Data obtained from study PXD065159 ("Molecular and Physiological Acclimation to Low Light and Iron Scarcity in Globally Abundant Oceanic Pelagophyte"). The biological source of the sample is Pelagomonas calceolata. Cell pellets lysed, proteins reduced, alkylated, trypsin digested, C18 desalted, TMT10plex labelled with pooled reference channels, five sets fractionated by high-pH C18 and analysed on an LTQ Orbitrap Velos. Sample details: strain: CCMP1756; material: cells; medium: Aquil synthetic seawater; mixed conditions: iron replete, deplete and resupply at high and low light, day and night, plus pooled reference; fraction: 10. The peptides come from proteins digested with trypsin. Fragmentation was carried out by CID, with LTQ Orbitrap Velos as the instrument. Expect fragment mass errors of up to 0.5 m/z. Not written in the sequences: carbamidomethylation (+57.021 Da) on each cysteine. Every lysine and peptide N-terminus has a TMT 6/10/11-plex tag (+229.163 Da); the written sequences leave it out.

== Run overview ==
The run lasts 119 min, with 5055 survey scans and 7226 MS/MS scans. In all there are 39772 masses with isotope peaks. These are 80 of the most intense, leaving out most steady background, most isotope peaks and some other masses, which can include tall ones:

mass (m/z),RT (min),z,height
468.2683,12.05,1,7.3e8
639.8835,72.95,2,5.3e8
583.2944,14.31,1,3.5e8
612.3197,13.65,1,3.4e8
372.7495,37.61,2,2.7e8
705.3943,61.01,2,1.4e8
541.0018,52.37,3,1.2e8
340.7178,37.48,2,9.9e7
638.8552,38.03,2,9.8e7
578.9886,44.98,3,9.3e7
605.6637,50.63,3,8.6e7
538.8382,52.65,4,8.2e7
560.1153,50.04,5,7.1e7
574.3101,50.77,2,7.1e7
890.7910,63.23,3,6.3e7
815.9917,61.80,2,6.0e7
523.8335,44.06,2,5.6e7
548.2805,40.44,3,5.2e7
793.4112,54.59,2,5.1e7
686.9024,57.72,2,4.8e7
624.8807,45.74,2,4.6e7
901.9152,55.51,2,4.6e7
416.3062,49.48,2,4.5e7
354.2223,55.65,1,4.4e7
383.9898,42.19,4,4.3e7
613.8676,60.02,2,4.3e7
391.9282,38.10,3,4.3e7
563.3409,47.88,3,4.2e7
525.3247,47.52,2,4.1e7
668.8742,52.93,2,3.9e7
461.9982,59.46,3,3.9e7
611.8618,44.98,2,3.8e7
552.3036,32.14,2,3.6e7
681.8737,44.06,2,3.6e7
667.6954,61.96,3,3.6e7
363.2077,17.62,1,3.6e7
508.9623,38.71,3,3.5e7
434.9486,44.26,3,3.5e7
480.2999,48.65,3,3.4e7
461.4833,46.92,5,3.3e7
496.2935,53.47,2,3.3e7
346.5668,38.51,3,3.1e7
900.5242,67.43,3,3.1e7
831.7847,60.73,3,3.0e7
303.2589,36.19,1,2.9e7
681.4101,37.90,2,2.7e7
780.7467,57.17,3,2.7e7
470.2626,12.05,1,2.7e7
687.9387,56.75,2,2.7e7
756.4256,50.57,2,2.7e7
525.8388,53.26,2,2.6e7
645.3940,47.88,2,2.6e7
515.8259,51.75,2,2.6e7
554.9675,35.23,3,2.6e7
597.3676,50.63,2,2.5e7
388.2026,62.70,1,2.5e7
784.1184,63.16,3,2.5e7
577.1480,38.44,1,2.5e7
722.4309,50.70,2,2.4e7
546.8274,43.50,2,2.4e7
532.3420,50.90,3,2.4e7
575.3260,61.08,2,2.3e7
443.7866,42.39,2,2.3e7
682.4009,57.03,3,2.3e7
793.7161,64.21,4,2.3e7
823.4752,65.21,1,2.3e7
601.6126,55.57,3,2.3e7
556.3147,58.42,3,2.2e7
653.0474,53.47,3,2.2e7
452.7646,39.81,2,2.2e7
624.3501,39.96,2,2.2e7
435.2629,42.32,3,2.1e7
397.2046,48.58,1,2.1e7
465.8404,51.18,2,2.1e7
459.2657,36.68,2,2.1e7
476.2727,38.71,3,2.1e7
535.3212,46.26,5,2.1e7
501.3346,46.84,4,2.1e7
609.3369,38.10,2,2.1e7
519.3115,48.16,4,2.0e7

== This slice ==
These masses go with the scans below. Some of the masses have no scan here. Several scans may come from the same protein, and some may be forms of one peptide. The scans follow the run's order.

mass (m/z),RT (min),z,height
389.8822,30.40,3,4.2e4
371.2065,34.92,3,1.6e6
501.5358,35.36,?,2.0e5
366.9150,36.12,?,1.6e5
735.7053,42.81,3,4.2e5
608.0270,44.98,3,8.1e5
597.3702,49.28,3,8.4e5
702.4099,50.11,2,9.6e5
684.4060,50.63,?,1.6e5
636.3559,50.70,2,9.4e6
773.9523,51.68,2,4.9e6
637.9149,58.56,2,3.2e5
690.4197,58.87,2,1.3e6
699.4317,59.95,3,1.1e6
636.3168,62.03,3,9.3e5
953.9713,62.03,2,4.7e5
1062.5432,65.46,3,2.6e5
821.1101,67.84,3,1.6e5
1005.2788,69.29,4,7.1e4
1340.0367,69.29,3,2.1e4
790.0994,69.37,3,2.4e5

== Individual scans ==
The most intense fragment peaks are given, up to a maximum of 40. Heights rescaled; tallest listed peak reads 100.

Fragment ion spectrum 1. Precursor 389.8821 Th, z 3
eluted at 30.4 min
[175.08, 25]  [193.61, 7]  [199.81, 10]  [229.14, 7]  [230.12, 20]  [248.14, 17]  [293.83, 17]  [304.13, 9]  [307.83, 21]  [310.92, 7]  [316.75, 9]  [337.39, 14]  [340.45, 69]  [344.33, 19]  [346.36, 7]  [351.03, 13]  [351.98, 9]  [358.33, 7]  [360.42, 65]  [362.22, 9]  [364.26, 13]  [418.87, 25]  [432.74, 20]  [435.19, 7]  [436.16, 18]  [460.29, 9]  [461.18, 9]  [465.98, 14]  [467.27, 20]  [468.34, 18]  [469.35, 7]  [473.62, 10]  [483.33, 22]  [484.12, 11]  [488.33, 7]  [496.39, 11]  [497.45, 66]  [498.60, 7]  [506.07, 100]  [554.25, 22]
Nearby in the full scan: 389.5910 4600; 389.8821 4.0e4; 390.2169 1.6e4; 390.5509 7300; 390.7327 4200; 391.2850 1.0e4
Potential peptides: {"RVESYER": "98%"}
Protein: Glycosyl transferase family 25 domain-containing protein (PCAL00307_LOCUS1551, A0A7S4E2C8)
Peak assignments:
175.08  y(1)
193.61  b(1)^2
304.13  y(2)
307.83  b(3)^2
358.33  a(1)
432.74  b(5)^2
467.27  y(3)
488.33  b(6)-H2O^2
497.45  b(6)^2
554.25  y(4)

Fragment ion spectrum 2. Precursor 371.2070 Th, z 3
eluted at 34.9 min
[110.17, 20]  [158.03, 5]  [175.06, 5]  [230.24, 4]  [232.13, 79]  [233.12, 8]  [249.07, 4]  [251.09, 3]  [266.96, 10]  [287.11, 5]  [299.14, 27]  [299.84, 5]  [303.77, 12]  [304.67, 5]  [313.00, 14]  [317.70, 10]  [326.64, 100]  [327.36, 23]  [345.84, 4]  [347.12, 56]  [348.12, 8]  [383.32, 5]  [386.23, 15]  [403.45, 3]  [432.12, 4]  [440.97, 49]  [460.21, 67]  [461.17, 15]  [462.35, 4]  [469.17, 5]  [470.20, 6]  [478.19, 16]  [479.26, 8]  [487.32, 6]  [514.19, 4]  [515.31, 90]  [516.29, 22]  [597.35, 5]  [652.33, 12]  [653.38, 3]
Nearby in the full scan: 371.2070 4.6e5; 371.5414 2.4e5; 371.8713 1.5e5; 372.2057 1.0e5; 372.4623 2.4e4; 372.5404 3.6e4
Potential peptides: {"GVEHLDGR": "99%"}
Protein: J domain-containing protein (PCAL00307_LOCUS17455, A0A7S4A3P1)
Peak assignments:
110.17  immonium H
158.03  y(1)-NH3
175.06  y(1)
232.13  y(2)
287.11  b(1)
299.14  y(5)^2
317.70  b(4)-H2O^2
326.64  b(4)^2
347.12  y(3)
383.32  b(5)^2
386.23  b(2)
440.97  b(6)^2
460.21  y(4)
461.17  y(4) 13C
469.17  b(7)^2
487.32  a(3)
515.31  b(3)
516.29  b(3) 13C
597.35  y(5)
652.33  b(4)
653.38  b(4) 13C

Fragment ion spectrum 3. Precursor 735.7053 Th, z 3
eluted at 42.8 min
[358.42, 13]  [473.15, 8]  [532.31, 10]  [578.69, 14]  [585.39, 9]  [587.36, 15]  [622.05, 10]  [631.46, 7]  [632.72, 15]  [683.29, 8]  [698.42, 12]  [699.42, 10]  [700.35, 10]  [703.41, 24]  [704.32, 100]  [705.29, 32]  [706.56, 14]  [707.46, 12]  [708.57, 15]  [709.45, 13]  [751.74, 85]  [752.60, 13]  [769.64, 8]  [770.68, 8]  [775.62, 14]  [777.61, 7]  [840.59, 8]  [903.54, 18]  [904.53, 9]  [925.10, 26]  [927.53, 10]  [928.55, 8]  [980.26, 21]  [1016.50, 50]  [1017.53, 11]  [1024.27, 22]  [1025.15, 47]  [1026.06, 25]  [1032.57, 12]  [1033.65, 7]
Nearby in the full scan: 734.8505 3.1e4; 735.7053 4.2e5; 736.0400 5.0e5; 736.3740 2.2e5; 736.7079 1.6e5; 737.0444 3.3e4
Potential peptides: {"QSSGDAQEQTSAALEAARR": "90%"}
Protein: PDZ domain-containing protein (PECAL_3P06100, A0A8J2WIZ0)
Peak assignments:
358.42  b(1) or y(6)^2
532.31  b(3)
585.39  y(5)-NH3
587.36  y(11)^2
631.46  b(10)^2
698.42  y(6)-NH3
704.32  b(5)
705.29  b(5) 13C
751.74  y(14)^2
775.62  b(6)
840.59  y(8)-NH3
903.54  b(7)
904.53  b(7) 13C
1016.50  b(18)^2
1032.57  b(8)
1033.65  b(8) 13C

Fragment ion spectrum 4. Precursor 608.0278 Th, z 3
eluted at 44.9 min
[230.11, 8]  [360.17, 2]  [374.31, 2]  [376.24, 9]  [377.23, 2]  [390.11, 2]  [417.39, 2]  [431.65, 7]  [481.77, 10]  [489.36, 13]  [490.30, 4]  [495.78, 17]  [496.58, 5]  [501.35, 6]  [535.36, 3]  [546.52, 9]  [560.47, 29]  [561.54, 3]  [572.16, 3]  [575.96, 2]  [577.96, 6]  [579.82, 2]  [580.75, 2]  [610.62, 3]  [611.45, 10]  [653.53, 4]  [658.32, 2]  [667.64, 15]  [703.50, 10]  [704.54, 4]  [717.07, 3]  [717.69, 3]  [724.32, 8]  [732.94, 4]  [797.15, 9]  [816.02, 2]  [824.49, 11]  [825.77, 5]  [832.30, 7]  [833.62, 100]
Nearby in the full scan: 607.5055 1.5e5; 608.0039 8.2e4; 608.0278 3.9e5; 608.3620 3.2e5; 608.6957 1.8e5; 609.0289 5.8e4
Potential peptides: {"CKNEETILK": "99%"}
Protein: J domain-containing protein (PCAL00307_LOCUS17455, A0A7S4A3P1)
Peak assignments:
376.24  y(1)
377.23  y(1) 13C
390.11  b(1)
481.77  y(6)^2
489.36  y(2)
490.30  y(2) 13C
495.78  b(4)^2
560.47  b(5)^2
667.64  b(7)^2
703.50  y(4)
704.54  y(4) 13C
717.07  y(8)^2
833.62  a(3)

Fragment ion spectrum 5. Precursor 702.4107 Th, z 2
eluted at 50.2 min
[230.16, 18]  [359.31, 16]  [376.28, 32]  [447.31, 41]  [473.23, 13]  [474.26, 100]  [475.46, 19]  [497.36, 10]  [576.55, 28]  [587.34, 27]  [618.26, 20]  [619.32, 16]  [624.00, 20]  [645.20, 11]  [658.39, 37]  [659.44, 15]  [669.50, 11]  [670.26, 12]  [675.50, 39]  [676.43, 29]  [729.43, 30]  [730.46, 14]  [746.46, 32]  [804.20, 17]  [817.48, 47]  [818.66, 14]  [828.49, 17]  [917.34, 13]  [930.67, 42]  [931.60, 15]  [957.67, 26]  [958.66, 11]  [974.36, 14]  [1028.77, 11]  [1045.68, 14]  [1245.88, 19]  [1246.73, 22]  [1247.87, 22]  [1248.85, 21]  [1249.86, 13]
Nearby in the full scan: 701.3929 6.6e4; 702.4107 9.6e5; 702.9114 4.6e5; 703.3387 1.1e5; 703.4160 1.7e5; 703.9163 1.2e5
Potential peptides: {"EDIAAVEAK": "99%"}
Protein: HMG box domain-containing protein (PCAL00307_LOCUS4738, A0A7S3ZP81)
Peak assignments:
359.31  b(1) or y(1)-NH3
376.28  y(1)
447.31  y(2)
474.26  b(2)
576.55  y(3)
587.34  b(3)
658.39  b(4)
659.44  b(4) 13C
675.50  y(4)
729.43  b(5)
730.46  b(5) 13C
746.46  y(5)
817.48  y(6)
818.66  y(6) 13C
828.49  b(6)
930.67  y(7)
931.60  y(7) 13C
957.67  b(7)
958.66  b(7) 13C
1045.68  y(8)

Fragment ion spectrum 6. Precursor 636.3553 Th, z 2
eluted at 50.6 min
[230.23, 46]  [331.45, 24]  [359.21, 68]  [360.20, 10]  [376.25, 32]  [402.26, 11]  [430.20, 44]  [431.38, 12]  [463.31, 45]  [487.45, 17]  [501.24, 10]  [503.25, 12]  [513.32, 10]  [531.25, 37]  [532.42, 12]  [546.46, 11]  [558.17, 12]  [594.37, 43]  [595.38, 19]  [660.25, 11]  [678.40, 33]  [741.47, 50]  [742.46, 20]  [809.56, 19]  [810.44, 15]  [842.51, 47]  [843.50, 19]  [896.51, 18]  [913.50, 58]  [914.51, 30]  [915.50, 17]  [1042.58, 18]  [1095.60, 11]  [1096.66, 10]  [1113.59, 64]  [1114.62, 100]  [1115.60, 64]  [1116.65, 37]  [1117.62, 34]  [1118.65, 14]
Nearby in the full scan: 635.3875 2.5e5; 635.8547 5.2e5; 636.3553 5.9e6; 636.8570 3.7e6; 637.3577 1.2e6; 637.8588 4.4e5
Potential peptides: {"EATFMSK": "99%"}
Protein: Uncharacterized protein (PCAL00307_LOCUS17459, A0A7S4EBH6)
Peak assignments:
359.21  b(1)
360.20  b(1) 13C
376.25  y(1)
402.26  a(2)
430.20  b(2)
431.38  b(2) 13C
463.31  y(2)
503.25  a(3)
513.32  b(3)-H2O
531.25  b(3)
532.42  b(3) 13C
594.37  y(3)
595.38  y(3) 13C
678.40  b(4)
741.47  y(4)
742.46  y(4) 13C
809.56  b(5)
842.51  y(5)
843.50  y(5) 13C
896.51  b(6) or y(6)-NH3
913.50  y(6)
914.51  y(6) 13C

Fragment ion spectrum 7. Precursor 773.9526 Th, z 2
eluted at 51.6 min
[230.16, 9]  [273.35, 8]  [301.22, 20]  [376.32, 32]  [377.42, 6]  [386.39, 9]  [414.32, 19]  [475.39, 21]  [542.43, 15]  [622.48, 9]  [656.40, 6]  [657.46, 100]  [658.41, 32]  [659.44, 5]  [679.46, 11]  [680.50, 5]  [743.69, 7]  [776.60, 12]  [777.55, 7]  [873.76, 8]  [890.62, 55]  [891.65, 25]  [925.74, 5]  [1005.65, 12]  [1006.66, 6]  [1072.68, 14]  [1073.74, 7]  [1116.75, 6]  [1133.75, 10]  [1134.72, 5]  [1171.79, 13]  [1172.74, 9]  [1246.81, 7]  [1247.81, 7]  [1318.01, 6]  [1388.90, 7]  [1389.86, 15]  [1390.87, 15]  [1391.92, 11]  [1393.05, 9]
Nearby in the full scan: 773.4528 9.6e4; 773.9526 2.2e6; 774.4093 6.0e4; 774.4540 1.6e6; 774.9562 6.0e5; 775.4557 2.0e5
Potential peptides: {"AIQDNPGFVK": "99%"}
Protein: Prohibitin (PCAL00307_LOCUS4047, A0A7S3ZNB9)
Peak assignments:
273.35  a(1)
301.22  b(1)
376.32  y(1)
377.42  y(1) 13C
386.39  a(2)
414.32  b(2)
475.39  y(2)
542.43  b(3)
622.48  y(3)
657.46  b(4)
658.41  b(4) 13C
679.46  y(4)
680.50  y(4) 13C
776.60  y(5)
777.55  y(5) 13C
890.62  y(6)
891.65  y(6) 13C
925.74  b(7)
1005.65  y(7)
1006.66  y(7) 13C
1072.68  b(8)
1073.74  b(8) 13C
1116.75  y(8)-NH3
1133.75  y(8)
1134.72  y(8) 13C
1171.79  b(9)
1172.74  b(9) 13C
1246.81  y(9)
1247.81  y(9) 13C

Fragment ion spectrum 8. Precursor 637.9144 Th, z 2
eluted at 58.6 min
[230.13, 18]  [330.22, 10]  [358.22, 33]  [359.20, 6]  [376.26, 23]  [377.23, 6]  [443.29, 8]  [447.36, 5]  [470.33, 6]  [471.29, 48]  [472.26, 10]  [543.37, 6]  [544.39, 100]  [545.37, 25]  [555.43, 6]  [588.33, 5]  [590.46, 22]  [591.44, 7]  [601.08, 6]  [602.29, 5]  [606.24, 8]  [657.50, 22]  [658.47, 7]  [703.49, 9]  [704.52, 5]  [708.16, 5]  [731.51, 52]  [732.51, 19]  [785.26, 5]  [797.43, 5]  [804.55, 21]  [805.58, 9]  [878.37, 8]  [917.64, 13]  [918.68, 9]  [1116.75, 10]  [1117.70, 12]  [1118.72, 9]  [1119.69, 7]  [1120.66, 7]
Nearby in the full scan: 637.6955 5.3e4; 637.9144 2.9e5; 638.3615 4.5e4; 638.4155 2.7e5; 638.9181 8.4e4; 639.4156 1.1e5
Potential peptides: {"QLFIPAK": "99%"}
Protein: peptidylprolyl isomerase (PECAL_3P13500, A0A8J2WXG7)
Peak assignments:
330.22  a(1)
358.22  b(1)
376.26  y(1)
377.23  y(1) 13C
443.29  a(2)
447.36  y(2)
471.29  b(2)
472.26  b(2) 13C
544.39  y(3)
545.37  y(3) 13C
590.46  a(3)
657.50  y(4)
658.47  y(4) 13C
703.49  a(4)
731.51  b(4)
732.51  b(4) 13C
804.55  y(5)
805.58  y(5) 13C
917.64  y(6)
918.68  y(6) 13C

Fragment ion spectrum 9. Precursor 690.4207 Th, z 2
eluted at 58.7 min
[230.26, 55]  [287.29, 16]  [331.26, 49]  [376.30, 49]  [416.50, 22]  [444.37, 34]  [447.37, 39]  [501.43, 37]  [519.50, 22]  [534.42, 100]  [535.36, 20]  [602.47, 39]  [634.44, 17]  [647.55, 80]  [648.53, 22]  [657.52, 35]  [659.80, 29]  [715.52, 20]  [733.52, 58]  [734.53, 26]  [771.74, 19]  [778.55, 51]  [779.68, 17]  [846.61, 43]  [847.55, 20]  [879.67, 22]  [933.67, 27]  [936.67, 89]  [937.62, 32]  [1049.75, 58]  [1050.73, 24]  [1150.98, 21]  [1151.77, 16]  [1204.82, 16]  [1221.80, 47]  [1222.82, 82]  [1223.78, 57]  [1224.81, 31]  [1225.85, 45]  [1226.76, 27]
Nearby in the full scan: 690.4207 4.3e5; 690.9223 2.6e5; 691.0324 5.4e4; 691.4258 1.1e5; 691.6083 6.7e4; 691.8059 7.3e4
Potential peptides: {"TLGTMLSAK": "99%"}
Protein: glutamate synthase (ferredoxin) (PECAL_5P22300, A0A8J2SWB0)
Peak assignments:
331.26  b(1)
376.30  y(1)
416.50  a(2)
444.37  b(2)
447.37  y(2)
501.43  b(3)
534.42  y(3)
535.36  y(3) 13C
602.47  b(4)
647.55  y(4)
648.53  y(4) 13C
715.52  b(5)-H2O
733.52  b(5)
734.53  b(5) 13C
778.55  y(5)
779.68  y(5) 13C
846.61  b(6)
847.55  b(6) 13C
879.67  y(6)
933.67  b(7)
936.67  y(7)
937.62  y(7) 13C
1049.75  y(8)
1050.73  y(8) 13C

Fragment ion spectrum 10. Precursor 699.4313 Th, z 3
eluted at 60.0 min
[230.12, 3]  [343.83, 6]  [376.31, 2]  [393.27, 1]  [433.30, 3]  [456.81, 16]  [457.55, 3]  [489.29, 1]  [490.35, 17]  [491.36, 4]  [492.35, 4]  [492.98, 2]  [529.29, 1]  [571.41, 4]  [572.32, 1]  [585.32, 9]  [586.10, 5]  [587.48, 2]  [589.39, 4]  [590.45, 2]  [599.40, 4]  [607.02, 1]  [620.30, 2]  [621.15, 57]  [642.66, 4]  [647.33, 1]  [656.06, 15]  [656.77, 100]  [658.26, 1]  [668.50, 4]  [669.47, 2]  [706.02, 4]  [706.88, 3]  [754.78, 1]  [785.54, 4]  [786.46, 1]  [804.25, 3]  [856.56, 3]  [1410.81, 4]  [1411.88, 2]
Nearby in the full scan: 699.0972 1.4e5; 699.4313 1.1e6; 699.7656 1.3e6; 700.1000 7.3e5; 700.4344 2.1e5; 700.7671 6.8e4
Potential peptides: {"KPLDAWAAVPVGGK": "99%"}
Protein: Uncharacterized protein (PCAL00307_LOCUS12915, A0A7S4E918)
Peak assignments:
343.83  y(5)^2
376.31  y(1)
433.30  y(2)
456.81  b(4)^2
490.35  y(3)
491.36  y(3) 13C
571.41  y(4)-H2O
572.32  y(4)-H2O 13C
585.32  b(6)^2
587.48  b(1)
589.39  y(4)
590.45  y(4) 13C
621.15  b(7)^2
656.77  b(8)^2
668.50  y(5)-H2O
669.47  y(5)-H2O 13C
706.02  b(9)^2
785.54  y(6)
786.46  y(6) 13C
804.25  b(11)^2
856.56  y(7)
1410.81  b(9)
1411.88  b(9) 13C

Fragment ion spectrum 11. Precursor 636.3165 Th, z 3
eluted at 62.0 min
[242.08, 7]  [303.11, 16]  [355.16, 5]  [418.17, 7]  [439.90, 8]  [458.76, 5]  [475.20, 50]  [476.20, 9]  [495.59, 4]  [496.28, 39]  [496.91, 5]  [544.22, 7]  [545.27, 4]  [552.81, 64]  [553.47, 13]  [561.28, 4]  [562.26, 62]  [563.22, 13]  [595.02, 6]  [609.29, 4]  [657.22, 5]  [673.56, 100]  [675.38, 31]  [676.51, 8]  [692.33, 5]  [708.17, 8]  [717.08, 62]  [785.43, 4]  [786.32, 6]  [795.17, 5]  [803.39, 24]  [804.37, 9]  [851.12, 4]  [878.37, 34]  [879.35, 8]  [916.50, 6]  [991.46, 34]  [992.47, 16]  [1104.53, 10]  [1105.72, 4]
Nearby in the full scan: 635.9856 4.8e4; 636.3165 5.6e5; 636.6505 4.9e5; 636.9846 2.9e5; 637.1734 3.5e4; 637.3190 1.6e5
Potential peptides: {"DSEMGEIIQLSGDQR": "99%"}
Protein: SUI1 domain-containing protein (PCAL00307_LOCUS22632, A0A7S4A8F8)
Peak assignments:
303.11  y(2)
418.17  y(3)
439.90  b(6)^2
458.76  y(8)^2
475.20  y(4)
476.20  y(4) 13C
496.28  b(7)^2
552.81  b(8)^2
561.28  b(3)
562.26  y(5)
563.22  y(5) 13C
673.56  b(10)^2
675.38  y(6)
676.51  y(6) 13C
692.33  b(4)
717.08  b(11)^2
785.43  y(7)-H2O
786.32  y(7)-NH3
803.39  y(7)
804.37  y(7) 13C
878.37  b(6)
879.35  b(6) 13C
916.50  y(8)
991.46  b(7)
992.47  b(7) 13C
1104.53  b(8)
1105.72  b(8) 13C

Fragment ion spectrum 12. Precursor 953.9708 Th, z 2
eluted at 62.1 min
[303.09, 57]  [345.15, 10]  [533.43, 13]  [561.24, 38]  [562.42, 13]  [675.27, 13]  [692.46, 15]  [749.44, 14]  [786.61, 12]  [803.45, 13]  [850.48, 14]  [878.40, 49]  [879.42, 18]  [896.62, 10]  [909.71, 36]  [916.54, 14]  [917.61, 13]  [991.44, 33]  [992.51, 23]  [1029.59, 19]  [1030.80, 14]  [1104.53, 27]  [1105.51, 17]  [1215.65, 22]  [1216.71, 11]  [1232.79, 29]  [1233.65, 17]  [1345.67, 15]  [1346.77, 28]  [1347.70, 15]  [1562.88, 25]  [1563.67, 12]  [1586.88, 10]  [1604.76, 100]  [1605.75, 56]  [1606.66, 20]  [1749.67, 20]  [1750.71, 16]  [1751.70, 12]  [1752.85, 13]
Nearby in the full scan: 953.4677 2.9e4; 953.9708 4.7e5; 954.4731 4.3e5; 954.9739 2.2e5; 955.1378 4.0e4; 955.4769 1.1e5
Same neutral mass as scan 11, in a different charge state and at about the same time. Recurring here: scan 11's b(4), b(6), b(7), b(8), y(2), y(6), y(7) and y(8).
Potential peptides: {"DSEMGEIIQLSGDQR": "99%"}
Protein: SUI1 domain-containing protein (PCAL00307_LOCUS22632, A0A7S4A8F8)
Peak assignments:
303.09  y(2)
345.15  b(1)
533.43  a(3)
561.24  b(3)
562.42  b(3) 13C
675.27  y(6)
692.46  b(4)
749.44  b(5)
803.45  y(7)
850.48  a(6)
878.40  b(6)
879.42  b(6) 13C
916.54  y(8)
991.44  b(7)
992.51  b(7) 13C
1029.59  y(9)
1104.53  b(8)
1105.51  b(8) 13C
1215.65  y(11)
1216.71  y(11) 13C
1345.67  b(10)
1346.77  y(12)
1347.70  y(12) 13C
1562.88  y(14)
1604.76  b(13)
1605.75  b(13) 13C

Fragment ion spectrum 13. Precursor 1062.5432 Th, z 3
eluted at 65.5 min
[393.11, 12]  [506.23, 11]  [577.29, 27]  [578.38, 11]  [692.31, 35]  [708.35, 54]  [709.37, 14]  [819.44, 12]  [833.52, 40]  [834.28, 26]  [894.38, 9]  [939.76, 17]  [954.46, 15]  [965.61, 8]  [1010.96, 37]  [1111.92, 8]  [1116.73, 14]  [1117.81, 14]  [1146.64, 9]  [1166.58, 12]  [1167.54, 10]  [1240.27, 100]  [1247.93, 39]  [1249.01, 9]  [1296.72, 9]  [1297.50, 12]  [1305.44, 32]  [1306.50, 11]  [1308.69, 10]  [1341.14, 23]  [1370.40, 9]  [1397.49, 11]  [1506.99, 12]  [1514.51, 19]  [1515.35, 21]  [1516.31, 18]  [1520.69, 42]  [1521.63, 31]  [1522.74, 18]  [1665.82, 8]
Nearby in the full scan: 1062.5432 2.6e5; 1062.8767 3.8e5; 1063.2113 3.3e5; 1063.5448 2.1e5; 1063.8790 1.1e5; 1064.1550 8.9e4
Potential peptides: {"YLSDWASQQKPQELVFDDETTAR": "99%"}
Protein: glutamate synthase (ferredoxin) (PECAL_5P22300, A0A8J2SWB0)
Peak assignments:
393.11  b(1)
506.23  b(2)
577.29  y(5)
578.38  y(5) 13C
692.31  y(6)
708.35  b(4)
709.37  b(4) 13C
833.52  b(10)^2
894.38  b(5) or y(21)^3
939.76  y(14)^2
954.46  y(8)
965.61  b(6)
1010.96  b(13)^2
1116.73  b(15)^2
1146.64  y(18)^2
1166.58  y(10)
1167.54  y(10) 13C
1247.93  b(17)^2
1297.50  y(20)^2
1305.44  b(18)^2
1308.69  b(9)
1341.14  y(21)^2
1397.49  y(22)^2
1520.69  y(13)
1521.63  y(13) 13C
1665.82  b(10)

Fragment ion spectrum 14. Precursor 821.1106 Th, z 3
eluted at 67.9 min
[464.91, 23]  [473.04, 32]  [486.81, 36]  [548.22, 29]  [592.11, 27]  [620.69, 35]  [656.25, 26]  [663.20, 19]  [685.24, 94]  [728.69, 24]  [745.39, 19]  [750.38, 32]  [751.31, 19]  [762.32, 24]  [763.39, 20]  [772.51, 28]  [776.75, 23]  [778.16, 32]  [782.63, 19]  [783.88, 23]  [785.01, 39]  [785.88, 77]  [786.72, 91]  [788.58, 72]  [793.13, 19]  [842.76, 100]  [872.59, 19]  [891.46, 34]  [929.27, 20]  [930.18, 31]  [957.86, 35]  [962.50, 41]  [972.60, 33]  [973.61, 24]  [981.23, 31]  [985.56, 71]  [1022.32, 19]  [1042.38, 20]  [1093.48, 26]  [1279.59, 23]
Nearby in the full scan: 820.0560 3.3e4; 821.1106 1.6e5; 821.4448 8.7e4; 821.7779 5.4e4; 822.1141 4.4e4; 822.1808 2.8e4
Potential peptides: {"KVGAGTPLGEMAEVDELMR": "99%"}
Protein: DEK C-terminal domain-containing protein (PECAL_3P16750, A0A8J2SF50)
Peak assignments:
486.81  b(6)^2
548.22  y(4)
592.11  b(8)^2
620.69  b(9)^2
663.20  y(5)
685.24  b(10)^2
745.39  y(13)^2 or y(6)-NH3
750.38  b(11)^2
762.32  y(6)
785.88  b(12)^2
891.46  y(7)
957.86  b(15)^2
962.50  y(8)
972.60  b(6)
973.61  b(6) 13C
1022.32  b(16)^2
1093.48  y(9)
1279.59  y(11)

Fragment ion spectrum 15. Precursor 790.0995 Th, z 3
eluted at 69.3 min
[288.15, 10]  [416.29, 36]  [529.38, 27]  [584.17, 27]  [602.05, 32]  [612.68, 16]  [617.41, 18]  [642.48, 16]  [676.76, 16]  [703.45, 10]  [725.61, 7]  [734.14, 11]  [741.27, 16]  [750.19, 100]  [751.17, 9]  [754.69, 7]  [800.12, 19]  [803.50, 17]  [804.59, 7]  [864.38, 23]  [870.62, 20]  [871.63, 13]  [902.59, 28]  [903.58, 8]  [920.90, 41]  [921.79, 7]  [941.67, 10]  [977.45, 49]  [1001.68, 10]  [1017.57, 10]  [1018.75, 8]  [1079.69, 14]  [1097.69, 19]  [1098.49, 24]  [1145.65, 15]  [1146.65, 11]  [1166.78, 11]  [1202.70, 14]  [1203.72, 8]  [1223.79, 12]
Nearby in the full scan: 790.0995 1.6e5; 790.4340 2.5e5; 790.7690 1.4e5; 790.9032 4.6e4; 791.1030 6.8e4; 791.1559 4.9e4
Potential peptides: {"AASSAWVDQGPQAVELLQIR": "99%"}
Protein: PA domain-containing protein (PECAL_2P22660, A0A8J2SEN6)
Peak assignments:
288.15  y(2)
416.29  y(3)
529.38  y(4)
584.17  y(10)^2
602.05  b(10)^2
612.68  y(11)^2
617.41  b(5)
642.48  y(5)
676.76  y(12)^2
734.14  y(13)^2
750.19  b(13)^2
754.69  y(6)-NH3
803.50  b(6)
804.59  b(6) 13C
864.38  b(15)^2
870.62  y(7)
871.63  y(7) 13C
902.59  b(7)
903.58  b(7) 13C
920.90  b(16)^2
941.67  y(8)
977.45  b(17)^2
1017.57  b(8)
1018.75  b(8) 13C
1097.69  b(19)^2
1145.65  b(9)
1146.65  b(9) 13C
1166.78  y(10)
1202.70  b(10)
1203.72  b(10) 13C
1223.79  y(11)

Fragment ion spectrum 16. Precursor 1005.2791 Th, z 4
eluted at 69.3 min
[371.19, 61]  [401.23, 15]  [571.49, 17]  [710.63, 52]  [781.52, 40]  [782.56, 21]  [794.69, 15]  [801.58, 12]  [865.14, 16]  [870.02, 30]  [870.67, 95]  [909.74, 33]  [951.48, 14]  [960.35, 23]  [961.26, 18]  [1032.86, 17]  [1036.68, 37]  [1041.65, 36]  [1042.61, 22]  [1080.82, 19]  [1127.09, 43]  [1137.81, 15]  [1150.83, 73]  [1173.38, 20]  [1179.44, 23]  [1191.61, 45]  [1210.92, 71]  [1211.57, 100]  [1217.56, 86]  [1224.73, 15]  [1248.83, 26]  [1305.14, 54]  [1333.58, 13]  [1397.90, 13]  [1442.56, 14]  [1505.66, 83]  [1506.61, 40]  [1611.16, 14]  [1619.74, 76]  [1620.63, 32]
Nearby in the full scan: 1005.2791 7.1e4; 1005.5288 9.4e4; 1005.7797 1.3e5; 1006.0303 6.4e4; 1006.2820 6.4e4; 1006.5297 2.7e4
Potential peptides: {"KVDPTFGTDPATETYGLENLGESQPMPLSIPVR": "99%"}
Protein: DEK C-terminal domain-containing protein (PECAL_3P16750, A0A8J2SF50)
Peak assignments:
371.19  y(3)
401.23  b(3)^2
571.49  y(5)
710.63  b(9)^2
781.52  y(7)
782.56  y(7) 13C
794.69  b(11)^2
801.58  b(3)
909.74  b(13)^2
960.35  b(14)^2 or y(18)-H2O^2
1041.65  b(15)^2
1127.09  b(17)^2
1137.81  y(10)
1191.61  b(18)^2
1224.73  y(11)
1305.14  b(20)^2
1333.58  b(21)^2
1397.90  b(22)^2
1505.66  b(24)^2
1619.74  b(26)^2

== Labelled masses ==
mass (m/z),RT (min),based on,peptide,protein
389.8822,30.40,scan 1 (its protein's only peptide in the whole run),RVESYER,Glycosyl transferase family 25 domain-containing protein (A0A7S4E2C8) (rests on one peptide)
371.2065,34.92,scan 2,GVEHLDGR,J domain-containing protein (A0A7S4A3P1)
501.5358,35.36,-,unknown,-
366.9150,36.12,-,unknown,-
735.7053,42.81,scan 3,QSSGDAQEQTSAALEAARR,PDZ domain-containing protein (A0A8J2WIZ0)
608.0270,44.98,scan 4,CKNEETILK,J domain-containing protein (A0A7S4A3P1)
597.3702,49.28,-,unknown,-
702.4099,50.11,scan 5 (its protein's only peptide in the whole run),EDIAAVEAK,HMG box domain-containing protein (A0A7S3ZP81) (rests on one peptide)
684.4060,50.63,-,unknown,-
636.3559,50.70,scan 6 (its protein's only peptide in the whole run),EATFMSK,Uncharacterized protein (A0A7S4EBH6) (rests on one peptide)
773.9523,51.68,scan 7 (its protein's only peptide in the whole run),AIQDNPGFVK,Prohibitin (A0A7S3ZNB9) (rests on one peptide)
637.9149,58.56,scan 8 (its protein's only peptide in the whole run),QLFIPAK,peptidylprolyl isomerase (A0A8J2WXG7) (rests on one peptide)
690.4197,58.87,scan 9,TLGTMLSAK,glutamate synthase (ferredoxin) (A0A8J2SWB0)
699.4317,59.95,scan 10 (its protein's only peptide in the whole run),KPLDAWAAVPVGGK,Uncharacterized protein (A0A7S4E918) (rests on one peptide)
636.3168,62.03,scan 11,DSEMGEIIQLSGDQR,SUI1 domain-containing protein (A0A7S4A8F8)
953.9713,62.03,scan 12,DSEMGEIIQLSGDQR,SUI1 domain-containing protein (A0A7S4A8F8)
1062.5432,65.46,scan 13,YLSDWASQQKPQELVFDDETTAR,glutamate synthase (ferredoxin) (A0A8J2SWB0)
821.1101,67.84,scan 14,KVGAGTPLGEMAEVDELMR,DEK C-terminal domain-containing protein (A0A8J2SF50)
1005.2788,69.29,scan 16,KVDPTFGTDPATETYGLENLGESQPMPLSIPVR,DEK C-terminal domain-containing protein (A0A8J2SF50)
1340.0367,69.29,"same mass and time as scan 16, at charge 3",KVDPTFGTDPATETYGLENLGESQPMPLSIPVR,DEK C-terminal domain-containing protein (A0A8J2SF50)
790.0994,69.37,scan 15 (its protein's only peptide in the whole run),AASSAWVDQGPQAVELLQIR,PA domain-containing protein (A0A8J2SEN6) (rests on one peptide)

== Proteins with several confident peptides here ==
- Scans 2 and 4: 2 peptides of J domain-containing protein (PCAL00307_LOCUS17455, A0A7S4A3P1). These scans cover residues 351-359 and 426-433 of its 492 residues.
- Scans 9 and 13: 2 peptides of glutamate synthase (ferredoxin) (PECAL_5P22300, A0A8J2SWB0). These scans cover residues 524-546 and 1403-1411 of its 1644 residues.
- Scans 14 and 16: 2 peptides of DEK C-terminal domain-containing protein (PECAL_3P16750, A0A8J2SF50). These scans cover residues 125-143 and 305-337 of its 542 residues.